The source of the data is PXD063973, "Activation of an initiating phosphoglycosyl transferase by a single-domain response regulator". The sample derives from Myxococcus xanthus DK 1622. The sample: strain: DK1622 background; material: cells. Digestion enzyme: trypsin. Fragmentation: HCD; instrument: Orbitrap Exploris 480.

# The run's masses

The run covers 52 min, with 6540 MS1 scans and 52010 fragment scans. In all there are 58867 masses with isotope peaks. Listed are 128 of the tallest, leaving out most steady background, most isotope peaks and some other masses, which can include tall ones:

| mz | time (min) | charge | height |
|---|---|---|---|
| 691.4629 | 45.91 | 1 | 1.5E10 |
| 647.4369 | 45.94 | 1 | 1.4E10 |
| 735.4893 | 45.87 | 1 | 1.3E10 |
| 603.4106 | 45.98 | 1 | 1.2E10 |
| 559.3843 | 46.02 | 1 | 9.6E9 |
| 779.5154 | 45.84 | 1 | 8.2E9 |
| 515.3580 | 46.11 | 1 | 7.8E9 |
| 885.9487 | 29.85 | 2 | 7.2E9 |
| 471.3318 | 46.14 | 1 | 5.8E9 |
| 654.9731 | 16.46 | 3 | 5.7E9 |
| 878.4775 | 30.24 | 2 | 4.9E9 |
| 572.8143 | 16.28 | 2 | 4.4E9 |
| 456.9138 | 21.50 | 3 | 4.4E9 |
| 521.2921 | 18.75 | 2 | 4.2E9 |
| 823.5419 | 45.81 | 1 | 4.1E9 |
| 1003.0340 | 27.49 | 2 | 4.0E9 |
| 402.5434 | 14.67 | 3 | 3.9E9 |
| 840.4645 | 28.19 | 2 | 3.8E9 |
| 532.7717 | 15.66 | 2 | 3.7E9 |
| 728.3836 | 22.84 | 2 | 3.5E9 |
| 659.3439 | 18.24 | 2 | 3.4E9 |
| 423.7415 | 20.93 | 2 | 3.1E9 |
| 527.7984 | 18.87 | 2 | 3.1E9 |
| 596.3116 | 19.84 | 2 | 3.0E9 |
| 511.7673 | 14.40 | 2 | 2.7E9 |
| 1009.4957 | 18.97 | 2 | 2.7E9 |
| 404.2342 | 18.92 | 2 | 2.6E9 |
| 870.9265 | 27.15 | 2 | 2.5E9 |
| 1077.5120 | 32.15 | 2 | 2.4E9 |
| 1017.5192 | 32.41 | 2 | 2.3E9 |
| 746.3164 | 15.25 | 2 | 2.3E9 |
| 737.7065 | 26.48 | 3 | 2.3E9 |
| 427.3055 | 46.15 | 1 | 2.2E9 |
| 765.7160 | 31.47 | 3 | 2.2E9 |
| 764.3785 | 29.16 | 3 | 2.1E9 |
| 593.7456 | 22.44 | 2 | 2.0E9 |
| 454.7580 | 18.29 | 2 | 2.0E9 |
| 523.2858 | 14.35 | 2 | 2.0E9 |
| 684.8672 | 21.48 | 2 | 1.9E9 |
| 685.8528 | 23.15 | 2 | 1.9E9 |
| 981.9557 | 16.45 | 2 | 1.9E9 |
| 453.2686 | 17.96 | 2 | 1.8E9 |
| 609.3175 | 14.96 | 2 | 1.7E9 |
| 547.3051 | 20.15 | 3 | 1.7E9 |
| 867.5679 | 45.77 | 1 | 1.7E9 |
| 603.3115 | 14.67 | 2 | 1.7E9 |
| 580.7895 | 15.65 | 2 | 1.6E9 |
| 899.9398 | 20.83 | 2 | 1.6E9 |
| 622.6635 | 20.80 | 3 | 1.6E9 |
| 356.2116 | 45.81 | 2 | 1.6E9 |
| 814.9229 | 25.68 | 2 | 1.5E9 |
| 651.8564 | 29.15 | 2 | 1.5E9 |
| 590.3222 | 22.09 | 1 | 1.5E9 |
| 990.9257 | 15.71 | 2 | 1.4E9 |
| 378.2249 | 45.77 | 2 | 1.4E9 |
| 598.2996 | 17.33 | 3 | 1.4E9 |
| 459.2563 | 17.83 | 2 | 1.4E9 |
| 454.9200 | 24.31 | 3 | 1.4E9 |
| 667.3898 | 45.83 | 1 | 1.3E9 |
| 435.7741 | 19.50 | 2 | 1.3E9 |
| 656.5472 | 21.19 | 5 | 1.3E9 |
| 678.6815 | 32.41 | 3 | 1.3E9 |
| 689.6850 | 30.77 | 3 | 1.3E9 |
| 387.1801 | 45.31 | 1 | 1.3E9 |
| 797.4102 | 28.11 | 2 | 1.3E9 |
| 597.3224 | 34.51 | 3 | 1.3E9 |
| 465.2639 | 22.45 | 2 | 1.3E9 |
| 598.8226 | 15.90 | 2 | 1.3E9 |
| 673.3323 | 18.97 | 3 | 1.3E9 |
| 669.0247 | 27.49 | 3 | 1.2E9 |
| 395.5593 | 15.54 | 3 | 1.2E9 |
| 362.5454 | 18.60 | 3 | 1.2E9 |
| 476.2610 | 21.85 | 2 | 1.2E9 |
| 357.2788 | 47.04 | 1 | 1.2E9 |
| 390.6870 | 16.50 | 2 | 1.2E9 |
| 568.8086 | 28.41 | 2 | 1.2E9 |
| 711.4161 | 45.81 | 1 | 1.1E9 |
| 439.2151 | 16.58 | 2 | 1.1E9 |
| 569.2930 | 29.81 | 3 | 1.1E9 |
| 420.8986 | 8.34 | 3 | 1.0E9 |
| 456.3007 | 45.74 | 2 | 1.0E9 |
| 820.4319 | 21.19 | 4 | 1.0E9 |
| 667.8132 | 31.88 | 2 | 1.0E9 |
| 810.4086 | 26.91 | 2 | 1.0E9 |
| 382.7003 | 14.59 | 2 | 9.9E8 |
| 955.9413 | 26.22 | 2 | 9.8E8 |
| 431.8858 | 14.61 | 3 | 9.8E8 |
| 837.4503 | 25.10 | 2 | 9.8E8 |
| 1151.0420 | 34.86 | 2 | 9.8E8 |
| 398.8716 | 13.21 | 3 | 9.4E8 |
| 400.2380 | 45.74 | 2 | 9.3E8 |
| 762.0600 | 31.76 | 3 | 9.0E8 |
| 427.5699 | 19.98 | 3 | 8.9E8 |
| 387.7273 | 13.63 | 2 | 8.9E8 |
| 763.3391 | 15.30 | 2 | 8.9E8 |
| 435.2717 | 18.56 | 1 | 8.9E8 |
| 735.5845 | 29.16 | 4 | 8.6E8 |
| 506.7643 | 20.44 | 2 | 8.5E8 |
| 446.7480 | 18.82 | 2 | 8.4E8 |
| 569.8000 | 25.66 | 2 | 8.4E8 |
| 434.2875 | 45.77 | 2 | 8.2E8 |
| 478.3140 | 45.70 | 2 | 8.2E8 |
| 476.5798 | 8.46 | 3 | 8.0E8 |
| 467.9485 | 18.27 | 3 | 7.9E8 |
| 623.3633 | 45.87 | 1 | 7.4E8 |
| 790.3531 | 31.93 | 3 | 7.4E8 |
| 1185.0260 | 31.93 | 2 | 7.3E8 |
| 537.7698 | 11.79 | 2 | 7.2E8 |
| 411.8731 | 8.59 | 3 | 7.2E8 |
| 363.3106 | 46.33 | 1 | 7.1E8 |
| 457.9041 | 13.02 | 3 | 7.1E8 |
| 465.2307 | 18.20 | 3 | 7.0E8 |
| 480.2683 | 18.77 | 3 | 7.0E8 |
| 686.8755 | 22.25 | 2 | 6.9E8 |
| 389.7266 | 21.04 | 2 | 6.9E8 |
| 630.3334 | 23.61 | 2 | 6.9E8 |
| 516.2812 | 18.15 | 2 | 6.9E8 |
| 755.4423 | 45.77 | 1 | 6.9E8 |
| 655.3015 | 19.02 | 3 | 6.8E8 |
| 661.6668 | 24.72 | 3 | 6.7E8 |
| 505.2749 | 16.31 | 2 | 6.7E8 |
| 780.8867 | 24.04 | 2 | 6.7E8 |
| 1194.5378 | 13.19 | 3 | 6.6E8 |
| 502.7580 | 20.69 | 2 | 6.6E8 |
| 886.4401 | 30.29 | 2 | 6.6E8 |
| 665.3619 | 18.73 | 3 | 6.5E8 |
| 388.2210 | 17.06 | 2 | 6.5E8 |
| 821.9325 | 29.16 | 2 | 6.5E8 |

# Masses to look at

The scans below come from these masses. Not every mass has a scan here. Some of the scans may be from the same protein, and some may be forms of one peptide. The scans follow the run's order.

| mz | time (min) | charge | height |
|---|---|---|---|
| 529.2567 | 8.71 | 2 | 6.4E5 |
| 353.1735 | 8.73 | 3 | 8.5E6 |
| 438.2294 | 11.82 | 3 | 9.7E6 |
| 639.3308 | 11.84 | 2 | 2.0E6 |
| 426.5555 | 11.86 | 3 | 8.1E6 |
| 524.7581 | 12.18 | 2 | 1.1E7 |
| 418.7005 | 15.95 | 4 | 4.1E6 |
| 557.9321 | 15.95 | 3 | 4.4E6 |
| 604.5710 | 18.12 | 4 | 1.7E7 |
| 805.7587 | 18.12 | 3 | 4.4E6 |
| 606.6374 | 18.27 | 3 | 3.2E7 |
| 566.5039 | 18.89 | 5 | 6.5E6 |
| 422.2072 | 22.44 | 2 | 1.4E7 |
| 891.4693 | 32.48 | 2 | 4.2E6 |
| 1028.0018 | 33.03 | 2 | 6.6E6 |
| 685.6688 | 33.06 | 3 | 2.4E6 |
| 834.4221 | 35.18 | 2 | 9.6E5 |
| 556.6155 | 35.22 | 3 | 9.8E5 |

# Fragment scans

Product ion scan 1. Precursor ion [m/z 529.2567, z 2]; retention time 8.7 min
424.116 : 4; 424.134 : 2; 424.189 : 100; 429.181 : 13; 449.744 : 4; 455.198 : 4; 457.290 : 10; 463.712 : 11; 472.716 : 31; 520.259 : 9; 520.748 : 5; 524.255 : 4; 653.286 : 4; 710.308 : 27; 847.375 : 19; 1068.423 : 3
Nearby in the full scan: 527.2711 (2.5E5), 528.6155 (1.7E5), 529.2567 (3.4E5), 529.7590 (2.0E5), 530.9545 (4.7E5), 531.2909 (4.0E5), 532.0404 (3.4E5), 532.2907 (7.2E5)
Putative peptide: LPHGEGYER
Assignment confidence: near certain, 99%
Ion assignments: y7^2 = 424.189; y8-H2O^2 = 463.712; y8^2 = 472.716; precursor-H2O^2 = 520.259; precursor-NH3^2 = 520.748; y4 = 524.255; y5 = 653.286; y6 = 710.308; y7 = 847.375

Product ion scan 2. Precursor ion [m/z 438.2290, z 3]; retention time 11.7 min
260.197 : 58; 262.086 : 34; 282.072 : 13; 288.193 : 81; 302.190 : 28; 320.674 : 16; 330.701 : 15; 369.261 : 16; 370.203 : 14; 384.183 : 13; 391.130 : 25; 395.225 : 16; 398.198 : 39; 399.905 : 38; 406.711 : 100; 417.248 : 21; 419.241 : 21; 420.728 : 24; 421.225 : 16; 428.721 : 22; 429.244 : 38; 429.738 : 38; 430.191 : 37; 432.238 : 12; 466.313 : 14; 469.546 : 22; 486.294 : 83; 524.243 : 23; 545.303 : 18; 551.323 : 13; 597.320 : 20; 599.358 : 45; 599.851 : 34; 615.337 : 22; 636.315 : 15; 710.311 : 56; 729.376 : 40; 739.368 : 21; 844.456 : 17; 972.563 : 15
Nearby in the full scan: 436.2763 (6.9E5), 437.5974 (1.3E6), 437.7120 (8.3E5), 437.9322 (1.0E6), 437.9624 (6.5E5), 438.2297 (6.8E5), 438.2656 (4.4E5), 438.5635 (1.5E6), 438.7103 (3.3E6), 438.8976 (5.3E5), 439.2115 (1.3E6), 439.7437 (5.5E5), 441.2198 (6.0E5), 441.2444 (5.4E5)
Putative peptide: VRLPHGEGYER
Assignment confidence: very likely, 90%
Ion assignments: b5^2 = 302.190; b6^2 = 330.701; b3 = 369.261; b7^2 = 395.225; b4 = 466.313; y4 = 524.243; y6 = 710.311
Probable second peptide in the scan: M(+15.99)NEPEIK (2+, m/z 438.71): y2 = 260.197; b2 = 262.086; b3 = 391.130; y4 = 486.294; y5 = 615.337; y6 = 729.376

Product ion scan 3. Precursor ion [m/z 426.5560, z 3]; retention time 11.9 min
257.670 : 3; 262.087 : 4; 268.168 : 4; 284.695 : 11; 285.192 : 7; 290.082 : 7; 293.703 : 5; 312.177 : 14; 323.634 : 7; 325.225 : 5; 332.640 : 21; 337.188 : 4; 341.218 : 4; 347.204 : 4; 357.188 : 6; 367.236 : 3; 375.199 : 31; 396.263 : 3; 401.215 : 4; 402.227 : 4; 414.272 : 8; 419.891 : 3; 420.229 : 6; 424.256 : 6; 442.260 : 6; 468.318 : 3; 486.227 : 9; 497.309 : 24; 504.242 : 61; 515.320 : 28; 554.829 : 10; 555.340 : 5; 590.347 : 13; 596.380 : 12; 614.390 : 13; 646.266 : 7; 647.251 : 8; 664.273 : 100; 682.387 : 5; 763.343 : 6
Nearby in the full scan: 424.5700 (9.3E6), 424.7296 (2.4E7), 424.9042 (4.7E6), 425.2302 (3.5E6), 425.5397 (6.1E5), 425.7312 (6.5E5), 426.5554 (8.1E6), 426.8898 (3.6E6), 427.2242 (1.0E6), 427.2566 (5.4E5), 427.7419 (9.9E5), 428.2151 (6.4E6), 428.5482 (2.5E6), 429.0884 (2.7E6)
Putative peptide: TKLATVC(+57.02)EEAR
Assignment confidence: near certain, 99%
Ion assignments: internal-C(+57.02)E-CO = 262.087; internal-C(+57.02)E = 290.082; y5-H2O^2 = 323.634; b3-H2O = 325.225; y5^2 = 332.640; y3-H2O = 357.188; y3 = 375.199; b4-H2O = 396.263; b4 = 414.272; y4-H2O = 486.227; b5-H2O = 497.309; y4 = 504.242; b5 = 515.320; b6-H2O = 596.380; b6 = 614.390; y5-H2O = 646.266; y5-NH3 = 647.251; y5 = 664.273; y6 = 763.343

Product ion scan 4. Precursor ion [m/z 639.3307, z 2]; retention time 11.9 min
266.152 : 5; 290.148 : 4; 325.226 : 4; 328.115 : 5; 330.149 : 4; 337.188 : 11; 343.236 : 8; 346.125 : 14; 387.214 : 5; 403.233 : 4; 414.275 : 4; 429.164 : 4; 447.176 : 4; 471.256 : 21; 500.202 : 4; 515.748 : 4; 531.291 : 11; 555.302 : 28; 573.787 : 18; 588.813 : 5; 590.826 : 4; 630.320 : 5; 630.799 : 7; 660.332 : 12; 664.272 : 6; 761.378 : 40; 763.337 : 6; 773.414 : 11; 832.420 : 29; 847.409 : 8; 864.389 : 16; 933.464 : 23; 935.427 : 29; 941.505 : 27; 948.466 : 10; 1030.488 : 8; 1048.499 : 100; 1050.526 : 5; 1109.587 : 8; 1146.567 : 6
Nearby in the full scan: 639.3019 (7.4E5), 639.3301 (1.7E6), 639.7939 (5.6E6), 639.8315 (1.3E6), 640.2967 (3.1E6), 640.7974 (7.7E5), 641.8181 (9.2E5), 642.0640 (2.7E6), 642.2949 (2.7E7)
The same neutral mass as scan 3, at another charge and at about the same time. The peaks in common include scan 3's b4, y5 and y6.
Putative peptide: TKLATVC(+57.02)EEAR
Assignment confidence: near certain, 99%
Ion assignments: b3-H2O = 325.226; b3 = 343.236; b4 = 414.275; y9-H2O^2 = 515.748; y10^2 = 588.813; precursor-H2O^2 = 630.320; y5 = 664.272; y6 = 763.337; y7 = 864.389; y8 = 935.427; y9-H2O = 1030.488; y9 = 1048.499
Probable second peptide in the scan: TEDTATEQLDR (2+, m/z 639.79): y2 = 290.148; b3 = 346.125; y3 = 403.233; y4 = 531.291; y5 = 660.332; y6 = 761.378; y7 = 832.420; y8 = 933.464

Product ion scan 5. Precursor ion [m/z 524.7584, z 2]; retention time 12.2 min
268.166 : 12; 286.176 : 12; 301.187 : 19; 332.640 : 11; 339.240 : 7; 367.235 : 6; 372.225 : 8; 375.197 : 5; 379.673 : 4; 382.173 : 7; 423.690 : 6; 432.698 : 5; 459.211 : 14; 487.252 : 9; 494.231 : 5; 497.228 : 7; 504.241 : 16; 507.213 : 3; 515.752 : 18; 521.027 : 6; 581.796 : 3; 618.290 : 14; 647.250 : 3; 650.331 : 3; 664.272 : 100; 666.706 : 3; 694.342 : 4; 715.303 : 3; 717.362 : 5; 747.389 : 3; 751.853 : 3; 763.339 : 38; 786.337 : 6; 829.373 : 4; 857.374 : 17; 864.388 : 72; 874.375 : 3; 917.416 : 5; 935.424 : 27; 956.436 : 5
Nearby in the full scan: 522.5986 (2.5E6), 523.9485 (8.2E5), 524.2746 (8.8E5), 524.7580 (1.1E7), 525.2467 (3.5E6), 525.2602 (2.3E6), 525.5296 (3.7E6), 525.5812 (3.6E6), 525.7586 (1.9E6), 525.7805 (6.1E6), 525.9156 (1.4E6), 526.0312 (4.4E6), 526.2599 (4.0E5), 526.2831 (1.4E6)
Relative to scan 3, the neutral mass is about 229.14 Da lighter. The peaks in common include scan 3's y3, y4, y5, y5^2 and y6. Moved by the same mass: that scan's b5 to 286.176 (b3 here).
Putative peptide: LATVC(+57.02)EEAR
Assignment confidence: near certain, 99%
Ion assignments: b3-H2O = 268.166; b3 = 286.176; y5^2 = 332.640; b4-H2O = 367.235; y3 = 375.197; y6^2 = 382.173; y7-H2O^2 = 423.690; y7^2 = 432.698; y8-H2O^2 = 459.211; y4 = 504.241; precursor-H2O^2 = 515.752; y5-NH3 = 647.250; y5 = 664.272; y6 = 763.339; y7 = 864.388; y8-H2O = 917.416; y8 = 935.424
Probable second peptide in the scan: ADEQRDAAVMDAPGK (3+, m/z 525.25): y3 = 301.187; y4 = 372.225; y5 = 487.252; y6 = 618.290; b6 = 715.303; y7 = 717.362; b7 = 786.337; b8 = 857.374

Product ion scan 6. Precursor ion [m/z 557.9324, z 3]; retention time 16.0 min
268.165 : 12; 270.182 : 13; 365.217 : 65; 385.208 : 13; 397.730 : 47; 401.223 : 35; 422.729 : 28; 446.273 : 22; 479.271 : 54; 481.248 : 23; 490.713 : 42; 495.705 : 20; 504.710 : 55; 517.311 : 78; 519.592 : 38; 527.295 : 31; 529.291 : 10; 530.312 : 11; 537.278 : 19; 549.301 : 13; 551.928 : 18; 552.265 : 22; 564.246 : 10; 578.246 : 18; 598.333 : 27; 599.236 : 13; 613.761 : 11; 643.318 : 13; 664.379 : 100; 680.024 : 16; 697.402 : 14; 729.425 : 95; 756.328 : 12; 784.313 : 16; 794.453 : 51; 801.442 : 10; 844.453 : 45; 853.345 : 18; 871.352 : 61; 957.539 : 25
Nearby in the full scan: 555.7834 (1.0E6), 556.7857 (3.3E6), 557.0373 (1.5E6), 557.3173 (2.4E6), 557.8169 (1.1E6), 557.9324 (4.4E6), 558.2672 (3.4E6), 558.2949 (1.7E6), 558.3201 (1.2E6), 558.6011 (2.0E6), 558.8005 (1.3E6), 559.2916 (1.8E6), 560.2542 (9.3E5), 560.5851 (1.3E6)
Putative peptide: DDRPDGGASHFASAIR
Assignment confidence: very likely, 90%
Ion assignments: y7^2 = 401.223; y4 = 446.273; y14^3 = 481.248; b10-H2O^2 = 495.705; b10^2 = 504.710; y5 = 517.311; y15^3 = 519.592; y11^2 = 537.278; precursor-H2O^3 = 551.928; precursor-NH3^3 = 552.265; b11^2 = 578.246; b5 = 599.236; b12^2 = 613.761; y13^2 = 643.318; y6 = 664.379; a8 = 756.328; b8 = 784.313; y7 = 801.442; b9-H2O = 853.345; b9 = 871.352

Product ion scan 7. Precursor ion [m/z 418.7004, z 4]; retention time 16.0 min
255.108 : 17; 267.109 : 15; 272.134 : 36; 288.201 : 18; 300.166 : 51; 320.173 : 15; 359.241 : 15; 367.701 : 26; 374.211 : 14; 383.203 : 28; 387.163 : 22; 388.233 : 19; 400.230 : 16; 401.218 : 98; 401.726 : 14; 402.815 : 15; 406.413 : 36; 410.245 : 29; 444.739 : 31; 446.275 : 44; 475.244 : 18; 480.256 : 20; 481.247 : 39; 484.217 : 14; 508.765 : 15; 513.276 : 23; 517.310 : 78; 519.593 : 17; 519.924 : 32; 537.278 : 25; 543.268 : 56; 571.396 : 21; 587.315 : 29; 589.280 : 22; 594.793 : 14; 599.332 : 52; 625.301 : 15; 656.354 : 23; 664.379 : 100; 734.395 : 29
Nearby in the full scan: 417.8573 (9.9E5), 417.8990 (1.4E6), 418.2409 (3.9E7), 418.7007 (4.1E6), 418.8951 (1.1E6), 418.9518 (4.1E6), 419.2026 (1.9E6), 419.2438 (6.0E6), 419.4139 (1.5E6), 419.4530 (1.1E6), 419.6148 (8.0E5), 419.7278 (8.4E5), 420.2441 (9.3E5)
Same neutral mass as scan 6, in a different charge state and at about the same time. Recurring here: scan 6's y4, y5, y6, y7^2, y11^2, y14^3 and y15^3.
Putative peptide: DDRPDGGASHFASAIR
Assignment confidence: near certain, 99%
Ion assignments: internal-DR = 272.134; y2 = 288.201; y3 = 359.241; b3 = 387.163; y7^2 = 401.218; y8^2 = 444.739; y4 = 446.275; y9^2 = 480.256; y14^3 = 481.247; b4 = 484.217; y10^2 = 508.765; y5 = 517.310; y15^3 = 519.593; y11^2 = 537.278; y12^2 = 594.793; y6 = 664.379

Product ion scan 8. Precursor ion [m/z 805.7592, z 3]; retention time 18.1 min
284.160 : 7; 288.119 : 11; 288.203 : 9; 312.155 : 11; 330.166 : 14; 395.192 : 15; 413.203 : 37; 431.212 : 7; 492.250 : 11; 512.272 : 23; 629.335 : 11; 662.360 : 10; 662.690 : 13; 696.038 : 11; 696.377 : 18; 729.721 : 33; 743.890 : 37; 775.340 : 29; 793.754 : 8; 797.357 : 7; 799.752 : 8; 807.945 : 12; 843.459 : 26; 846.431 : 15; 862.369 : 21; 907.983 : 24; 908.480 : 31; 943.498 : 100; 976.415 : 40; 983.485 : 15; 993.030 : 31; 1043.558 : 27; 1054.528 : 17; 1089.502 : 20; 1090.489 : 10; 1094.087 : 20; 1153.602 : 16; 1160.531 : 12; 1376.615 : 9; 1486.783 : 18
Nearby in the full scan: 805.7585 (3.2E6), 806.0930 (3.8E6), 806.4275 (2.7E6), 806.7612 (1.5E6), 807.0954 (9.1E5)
Putative peptide: DLTTVAEAKPHVVAHNVETVER
Assignment confidence: near certain, 99%
Ion assignments: b3-H2O = 312.155; b3 = 330.166; b4-H2O = 413.203; b4 = 431.212; y8^2 = 492.250; b5-H2O = 512.272; y19^3 = 696.038; y19^3 isotope = 696.377; y20^3 = 729.721; y13^2 = 743.890; precursor-H2O^3 = 799.752; y14^2 = 807.945; y15^2 = 843.459; y7 = 846.431; y16^2 = 907.983; y16^2 isotope = 908.480; y17^2 = 943.498; y8 = 983.485; y18^2 = 993.030; y19^2 = 1043.558; y9 = 1054.528; y20^2 = 1094.087; y10 = 1153.602; y13 = 1486.783
Probable second peptide in the scan: AYSEALNSPDC(+57.02)DIR (2+, m/z 805.86): y2 = 288.203; y6 = 775.340; y7 = 862.369; y8 = 976.415; y9 = 1089.502; y10 = 1160.531; y12 = 1376.615

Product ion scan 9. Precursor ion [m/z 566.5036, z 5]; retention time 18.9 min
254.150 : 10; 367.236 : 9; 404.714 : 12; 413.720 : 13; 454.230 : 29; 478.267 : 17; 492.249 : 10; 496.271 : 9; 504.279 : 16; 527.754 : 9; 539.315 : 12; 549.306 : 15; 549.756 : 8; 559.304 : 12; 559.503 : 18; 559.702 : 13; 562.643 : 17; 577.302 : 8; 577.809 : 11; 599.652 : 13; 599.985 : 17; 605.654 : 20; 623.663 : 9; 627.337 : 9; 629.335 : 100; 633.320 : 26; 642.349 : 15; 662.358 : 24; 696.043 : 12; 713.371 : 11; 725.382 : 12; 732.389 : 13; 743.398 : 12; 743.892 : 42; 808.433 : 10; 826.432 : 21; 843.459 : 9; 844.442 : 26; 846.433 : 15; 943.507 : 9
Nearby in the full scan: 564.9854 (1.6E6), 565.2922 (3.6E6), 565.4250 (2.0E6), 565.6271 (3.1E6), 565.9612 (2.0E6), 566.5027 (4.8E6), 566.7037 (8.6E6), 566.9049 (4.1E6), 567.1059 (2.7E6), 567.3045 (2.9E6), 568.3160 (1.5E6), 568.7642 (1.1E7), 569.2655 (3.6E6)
Against scan 8, the neutral mass is about 413.23 Da heavier. The peaks in common include that scan's y7, y8^2, y13^2, y15^2 and y19^3. Moved by the same mass: scan 8's b3 to 743.398 (b7 here), b4 to 844.442 (b8 here).
Putative peptide: GVEKDLTTVAEAKPHVVAHNVETVER
Assignment confidence: near certain, 99%
Ion assignments: b8-H2O^2 = 413.720; y8^2 = 492.249; y4 = 504.279; b16^3 = 559.304; y15^3 = 562.643; y10^2 = 577.302; y10^2 isotope = 577.809; y16^3 = 605.654; y17^3 = 629.335; y5 = 633.320; b6 = 642.349; y18^3 = 662.358; y19^3 = 696.043; b7-H2O = 725.382; y6 = 732.389; b7 = 743.398; y13^2 = 743.892; b8-H2O = 826.432; y15^2 = 843.459; b8 = 844.442; y7 = 846.433; b9 = 943.507

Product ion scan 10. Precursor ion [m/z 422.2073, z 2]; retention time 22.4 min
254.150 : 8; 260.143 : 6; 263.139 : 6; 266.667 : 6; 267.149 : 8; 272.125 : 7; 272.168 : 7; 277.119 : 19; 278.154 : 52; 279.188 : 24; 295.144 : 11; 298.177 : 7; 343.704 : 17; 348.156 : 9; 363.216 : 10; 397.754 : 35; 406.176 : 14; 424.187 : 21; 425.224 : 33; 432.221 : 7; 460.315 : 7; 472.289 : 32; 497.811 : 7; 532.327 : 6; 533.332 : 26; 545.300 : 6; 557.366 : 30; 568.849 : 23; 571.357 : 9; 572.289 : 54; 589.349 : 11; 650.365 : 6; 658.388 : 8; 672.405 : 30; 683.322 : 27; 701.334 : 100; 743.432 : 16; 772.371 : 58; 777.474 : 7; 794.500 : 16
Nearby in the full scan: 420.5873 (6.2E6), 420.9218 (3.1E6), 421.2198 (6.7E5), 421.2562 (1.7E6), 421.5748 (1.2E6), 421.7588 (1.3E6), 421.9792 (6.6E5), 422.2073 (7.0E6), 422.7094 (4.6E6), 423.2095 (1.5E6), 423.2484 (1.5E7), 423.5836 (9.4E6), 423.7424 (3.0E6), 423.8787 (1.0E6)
Putative peptide: AAEFFMK
Assignment confidence: near certain, 99%
Ion assignments: y2-H2O = 260.143; internal-FF-CO = 267.149; b3 = 272.125; internal-EF = 277.119; y2 = 278.154; internal-FF = 295.144; internal-AEF = 348.156; internal-EFF-H2O = 406.176; internal-EFF = 424.187; y3 = 425.224; y4 = 572.289; y5-H2O = 683.322; y5 = 701.334; y6 = 772.371

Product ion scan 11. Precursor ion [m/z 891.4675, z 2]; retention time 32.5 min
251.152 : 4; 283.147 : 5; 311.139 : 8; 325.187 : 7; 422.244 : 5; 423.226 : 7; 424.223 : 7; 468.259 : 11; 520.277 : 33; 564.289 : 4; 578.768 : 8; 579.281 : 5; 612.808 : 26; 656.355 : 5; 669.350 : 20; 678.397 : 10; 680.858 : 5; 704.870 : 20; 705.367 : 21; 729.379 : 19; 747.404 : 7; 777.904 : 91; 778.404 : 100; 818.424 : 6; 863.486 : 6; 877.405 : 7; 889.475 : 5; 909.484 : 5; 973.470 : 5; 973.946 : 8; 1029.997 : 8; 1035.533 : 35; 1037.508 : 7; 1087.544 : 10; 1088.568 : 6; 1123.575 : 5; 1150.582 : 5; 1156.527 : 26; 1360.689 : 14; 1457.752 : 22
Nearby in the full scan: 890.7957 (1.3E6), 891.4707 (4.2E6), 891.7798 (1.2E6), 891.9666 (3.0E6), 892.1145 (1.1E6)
Putative peptide: VGAPPPLDPMEPIHLAQ
Assignment confidence: very likely, 90%
Ion assignments: b4 = 325.187; b5 = 422.244; internal-PPLD = 423.226; y4 = 468.259; internal-PPPLD = 520.277; y6 = 678.397; y12^2 = 680.858; y13^2 = 729.379; b8 = 747.404; y14^2 = 777.904; y14^2 isotope = 778.404; b16^2 = 818.424; y9 = 1035.533; y12 = 1360.689; y13 = 1457.752

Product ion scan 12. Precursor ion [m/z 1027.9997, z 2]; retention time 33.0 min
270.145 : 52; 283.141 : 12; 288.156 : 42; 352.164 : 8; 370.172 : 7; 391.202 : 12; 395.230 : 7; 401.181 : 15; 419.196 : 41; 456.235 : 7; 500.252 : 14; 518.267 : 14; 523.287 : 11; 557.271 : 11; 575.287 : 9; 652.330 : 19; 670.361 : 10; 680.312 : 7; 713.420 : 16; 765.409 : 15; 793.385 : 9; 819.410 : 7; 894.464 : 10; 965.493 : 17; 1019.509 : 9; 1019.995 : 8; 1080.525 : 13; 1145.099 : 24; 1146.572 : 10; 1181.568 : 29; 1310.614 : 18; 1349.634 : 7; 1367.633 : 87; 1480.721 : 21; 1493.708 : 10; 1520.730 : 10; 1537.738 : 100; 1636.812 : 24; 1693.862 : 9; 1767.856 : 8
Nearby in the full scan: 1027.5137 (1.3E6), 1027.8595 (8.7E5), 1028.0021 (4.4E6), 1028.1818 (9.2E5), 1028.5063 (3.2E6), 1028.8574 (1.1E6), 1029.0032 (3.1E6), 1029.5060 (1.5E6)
Putative peptide: TSVMVGLGETDAELEQTFK
Assignment confidence: near certain, 99%
Ion assignments: b3-H2O = 270.145; b3 = 288.156; a4 = 391.202; y3 = 395.230; b4-H2O = 401.181; b4 = 419.196; b5-H2O = 500.252; b5 = 518.267; y4 = 523.287; b6-H2O = 557.271; b6 = 575.287; y5 = 652.330; b7-H2O = 670.361; y6 = 765.409; y7 = 894.464; y8 = 965.493; y9 = 1080.525; y10 = 1181.568; y11 = 1310.614; y12-H2O = 1349.634; y12 = 1367.633; y13 = 1480.721; y14-NH3 = 1520.730; y14 = 1537.738; y15 = 1636.812; y16 = 1767.856
Probable second peptide in the scan: NPASYFLPQGSIITVNDGDEIHPGEVIAK (3+, m/z 1027.86): b3 = 283.141; b4 = 370.172; y7 = 713.420; b7 = 793.385

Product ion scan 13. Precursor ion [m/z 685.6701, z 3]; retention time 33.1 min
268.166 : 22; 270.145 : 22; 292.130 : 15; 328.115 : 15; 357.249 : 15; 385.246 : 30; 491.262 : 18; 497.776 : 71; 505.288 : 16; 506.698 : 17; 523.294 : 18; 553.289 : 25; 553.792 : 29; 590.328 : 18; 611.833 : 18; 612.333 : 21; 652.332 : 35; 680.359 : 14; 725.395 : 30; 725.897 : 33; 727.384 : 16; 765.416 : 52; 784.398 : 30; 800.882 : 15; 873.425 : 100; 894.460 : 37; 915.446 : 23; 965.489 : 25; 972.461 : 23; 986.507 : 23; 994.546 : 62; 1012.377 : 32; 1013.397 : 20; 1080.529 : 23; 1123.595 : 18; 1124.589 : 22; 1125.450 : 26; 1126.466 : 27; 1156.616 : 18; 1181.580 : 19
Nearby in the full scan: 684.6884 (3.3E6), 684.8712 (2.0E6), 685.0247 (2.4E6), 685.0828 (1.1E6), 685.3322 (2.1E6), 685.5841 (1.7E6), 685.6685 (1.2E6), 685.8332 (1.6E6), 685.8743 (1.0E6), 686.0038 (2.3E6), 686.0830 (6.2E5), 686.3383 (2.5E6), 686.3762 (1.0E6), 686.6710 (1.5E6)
The same neutral mass as scan 12, at another charge and at about the same time. Shared peaks include that scan's y4, y5, y6, y7, y8, y9 and y10.
Putative peptide: TSVMVGLGETDAELEQTFK
Assignment confidence: very likely, 90%
Ion assignments: b3-H2O = 270.145; y4 = 523.294; y5 = 652.332; b8-H2O = 727.384; y6 = 765.416; y7 = 894.460; y8 = 965.489; y9 = 1080.529; y10 = 1181.580
Probable second peptide in the scan: MMGHDLPDDLYGAVVEPLGHVSAASR (4+, m/z 685.08): y5 = 491.262; y6 = 590.328; y10 = 994.546; y11 = 1123.595

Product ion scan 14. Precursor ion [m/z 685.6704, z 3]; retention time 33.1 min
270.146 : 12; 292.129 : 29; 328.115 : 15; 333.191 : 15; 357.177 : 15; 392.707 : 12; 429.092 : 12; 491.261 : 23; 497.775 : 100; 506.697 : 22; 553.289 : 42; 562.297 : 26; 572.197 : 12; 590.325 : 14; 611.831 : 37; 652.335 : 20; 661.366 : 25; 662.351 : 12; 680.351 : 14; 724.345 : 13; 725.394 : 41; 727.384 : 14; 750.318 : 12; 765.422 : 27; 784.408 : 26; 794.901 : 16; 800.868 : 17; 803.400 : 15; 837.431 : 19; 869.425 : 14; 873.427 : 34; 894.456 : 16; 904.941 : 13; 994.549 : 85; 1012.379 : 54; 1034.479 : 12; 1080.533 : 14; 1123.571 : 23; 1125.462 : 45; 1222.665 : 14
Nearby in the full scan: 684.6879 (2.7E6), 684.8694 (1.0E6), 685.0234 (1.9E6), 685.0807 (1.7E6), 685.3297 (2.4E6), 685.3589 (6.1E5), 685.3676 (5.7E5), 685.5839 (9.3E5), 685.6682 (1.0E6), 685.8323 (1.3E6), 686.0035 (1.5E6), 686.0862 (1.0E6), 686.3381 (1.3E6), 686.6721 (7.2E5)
Same precursor as scan 13 and at about the same time. Recurring here: that scan's y5, y6, y7 and y9.
Putative peptide: TSVMVGLGETDAELEQTFK
Assignment confidence: toss-up, 60%
Ion assignments: b3-H2O = 270.146; y5 = 652.335; b8-H2O = 727.384; y6 = 765.422; y7 = 894.456; y9 = 1080.533
Probable second peptide in the scan: MMGHDLPDDLYGAVVEPLGHVSAASR (4+, m/z 685.08): y5 = 491.261; b5 = 572.197; y6 = 590.325; y8 = 784.408; y10 = 994.549

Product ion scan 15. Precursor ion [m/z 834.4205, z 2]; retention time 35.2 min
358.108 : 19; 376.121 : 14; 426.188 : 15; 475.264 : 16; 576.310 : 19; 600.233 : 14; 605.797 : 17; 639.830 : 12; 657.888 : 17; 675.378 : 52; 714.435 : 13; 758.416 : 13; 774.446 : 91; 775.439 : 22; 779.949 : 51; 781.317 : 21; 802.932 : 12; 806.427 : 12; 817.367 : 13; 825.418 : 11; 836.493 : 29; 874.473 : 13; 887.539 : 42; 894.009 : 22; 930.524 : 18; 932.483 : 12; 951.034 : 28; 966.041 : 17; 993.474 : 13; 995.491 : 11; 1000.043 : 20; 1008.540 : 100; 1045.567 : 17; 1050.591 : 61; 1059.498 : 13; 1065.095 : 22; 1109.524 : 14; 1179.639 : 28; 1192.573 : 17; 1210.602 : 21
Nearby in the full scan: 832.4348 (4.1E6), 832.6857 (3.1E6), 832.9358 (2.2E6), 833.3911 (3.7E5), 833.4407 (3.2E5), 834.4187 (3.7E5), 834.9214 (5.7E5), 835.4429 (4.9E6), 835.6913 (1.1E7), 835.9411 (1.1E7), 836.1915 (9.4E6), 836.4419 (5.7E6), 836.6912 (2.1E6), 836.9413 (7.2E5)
Putative peptide: EMDLEYIVVTSVNR
Assignment confidence: near certain, 99%
Ion assignments: b3-H2O = 358.108; b3 = 376.121; y4 = 475.264; y5 = 576.310; b5-H2O = 600.233; y6 = 675.378; y7 = 774.446; b6 = 781.317; precursor-H2O^2 = 825.418; y8 = 887.539; b8 = 993.474; y9 = 1050.591; y10 = 1179.639

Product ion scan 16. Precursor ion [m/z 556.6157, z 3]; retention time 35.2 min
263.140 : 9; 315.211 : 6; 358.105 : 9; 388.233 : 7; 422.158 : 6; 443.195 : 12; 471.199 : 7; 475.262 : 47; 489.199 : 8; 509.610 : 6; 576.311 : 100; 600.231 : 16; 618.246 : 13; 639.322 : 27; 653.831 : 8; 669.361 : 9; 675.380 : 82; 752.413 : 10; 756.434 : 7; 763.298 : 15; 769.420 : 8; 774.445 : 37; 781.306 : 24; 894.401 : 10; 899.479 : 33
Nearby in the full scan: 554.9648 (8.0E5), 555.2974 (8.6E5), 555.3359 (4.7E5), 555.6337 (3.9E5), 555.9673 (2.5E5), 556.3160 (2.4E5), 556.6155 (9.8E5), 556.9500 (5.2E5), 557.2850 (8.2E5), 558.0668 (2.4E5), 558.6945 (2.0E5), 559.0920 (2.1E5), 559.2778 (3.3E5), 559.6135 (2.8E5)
The same neutral mass as scan 15, in a different charge state and at about the same time. The peaks in common include that scan's b6, y4, y5, y6 and y7.
Putative peptide: EMDLEYIVVTSVNR
Assignment confidence: near certain, 99%
Ion assignments: b3-H2O = 358.105; y3 = 388.233; b4-H2O = 471.199; y4 = 475.262; b4 = 489.199; y5 = 576.311; b5-H2O = 600.231; b5 = 618.246; y6 = 675.380; y7-H2O = 756.434; b6-H2O = 763.298; y7 = 774.445; b6 = 781.306; b7 = 894.401

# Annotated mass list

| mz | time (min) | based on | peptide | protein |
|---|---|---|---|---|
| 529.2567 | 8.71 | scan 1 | LPHGEGYER | lipA |
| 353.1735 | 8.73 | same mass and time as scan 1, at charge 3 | LPHGEGYER | lipA |
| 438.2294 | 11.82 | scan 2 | VRLPHGEGYER | lipA |
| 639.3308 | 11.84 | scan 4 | TKLATVC(+57.02)EEAR | lipA |
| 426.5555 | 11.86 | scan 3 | TKLATVC(+57.02)EEAR | lipA |
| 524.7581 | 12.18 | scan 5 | LATVC(+57.02)EEAR | lipA |
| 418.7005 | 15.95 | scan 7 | DDRPDGGASHFASAIR | lipA |
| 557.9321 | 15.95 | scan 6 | DDRPDGGASHFASAIR | lipA |
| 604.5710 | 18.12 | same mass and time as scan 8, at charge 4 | DLTTVAEAKPHVVAHNVETVER | lipA |
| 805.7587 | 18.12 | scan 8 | DLTTVAEAKPHVVAHNVETVER | lipA |
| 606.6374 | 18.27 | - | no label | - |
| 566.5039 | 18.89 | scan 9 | GVEKDLTTVAEAKPHVVAHNVETVER | lipA |
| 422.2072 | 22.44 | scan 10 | AAEFFMK | lipA |
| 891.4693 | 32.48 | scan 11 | VGAPPPLDPMEPIHLAQ | lipA |
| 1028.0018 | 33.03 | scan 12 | TSVMVGLGETDAELEQTFK | lipA |
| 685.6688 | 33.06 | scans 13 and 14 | TSVMVGLGETDAELEQTFK | lipA |
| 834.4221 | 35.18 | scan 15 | EMDLEYIVVTSVNR | lipA |
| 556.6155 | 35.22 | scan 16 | EMDLEYIVVTSVNR | lipA |

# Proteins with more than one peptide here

- Scans 1, 2, 3, 4, 5, 6, 7, 8, 9, 10, 11, 12, 13, 15 and 16: 11 peptides of Lipoyl synthase (lipA, Q1D4N0). These scans cover residues 13-23, 31-41, 74-90, 94-123, 143-168, 201-219 and 280-286 of its 298 residues. Scan 14 may belong here too.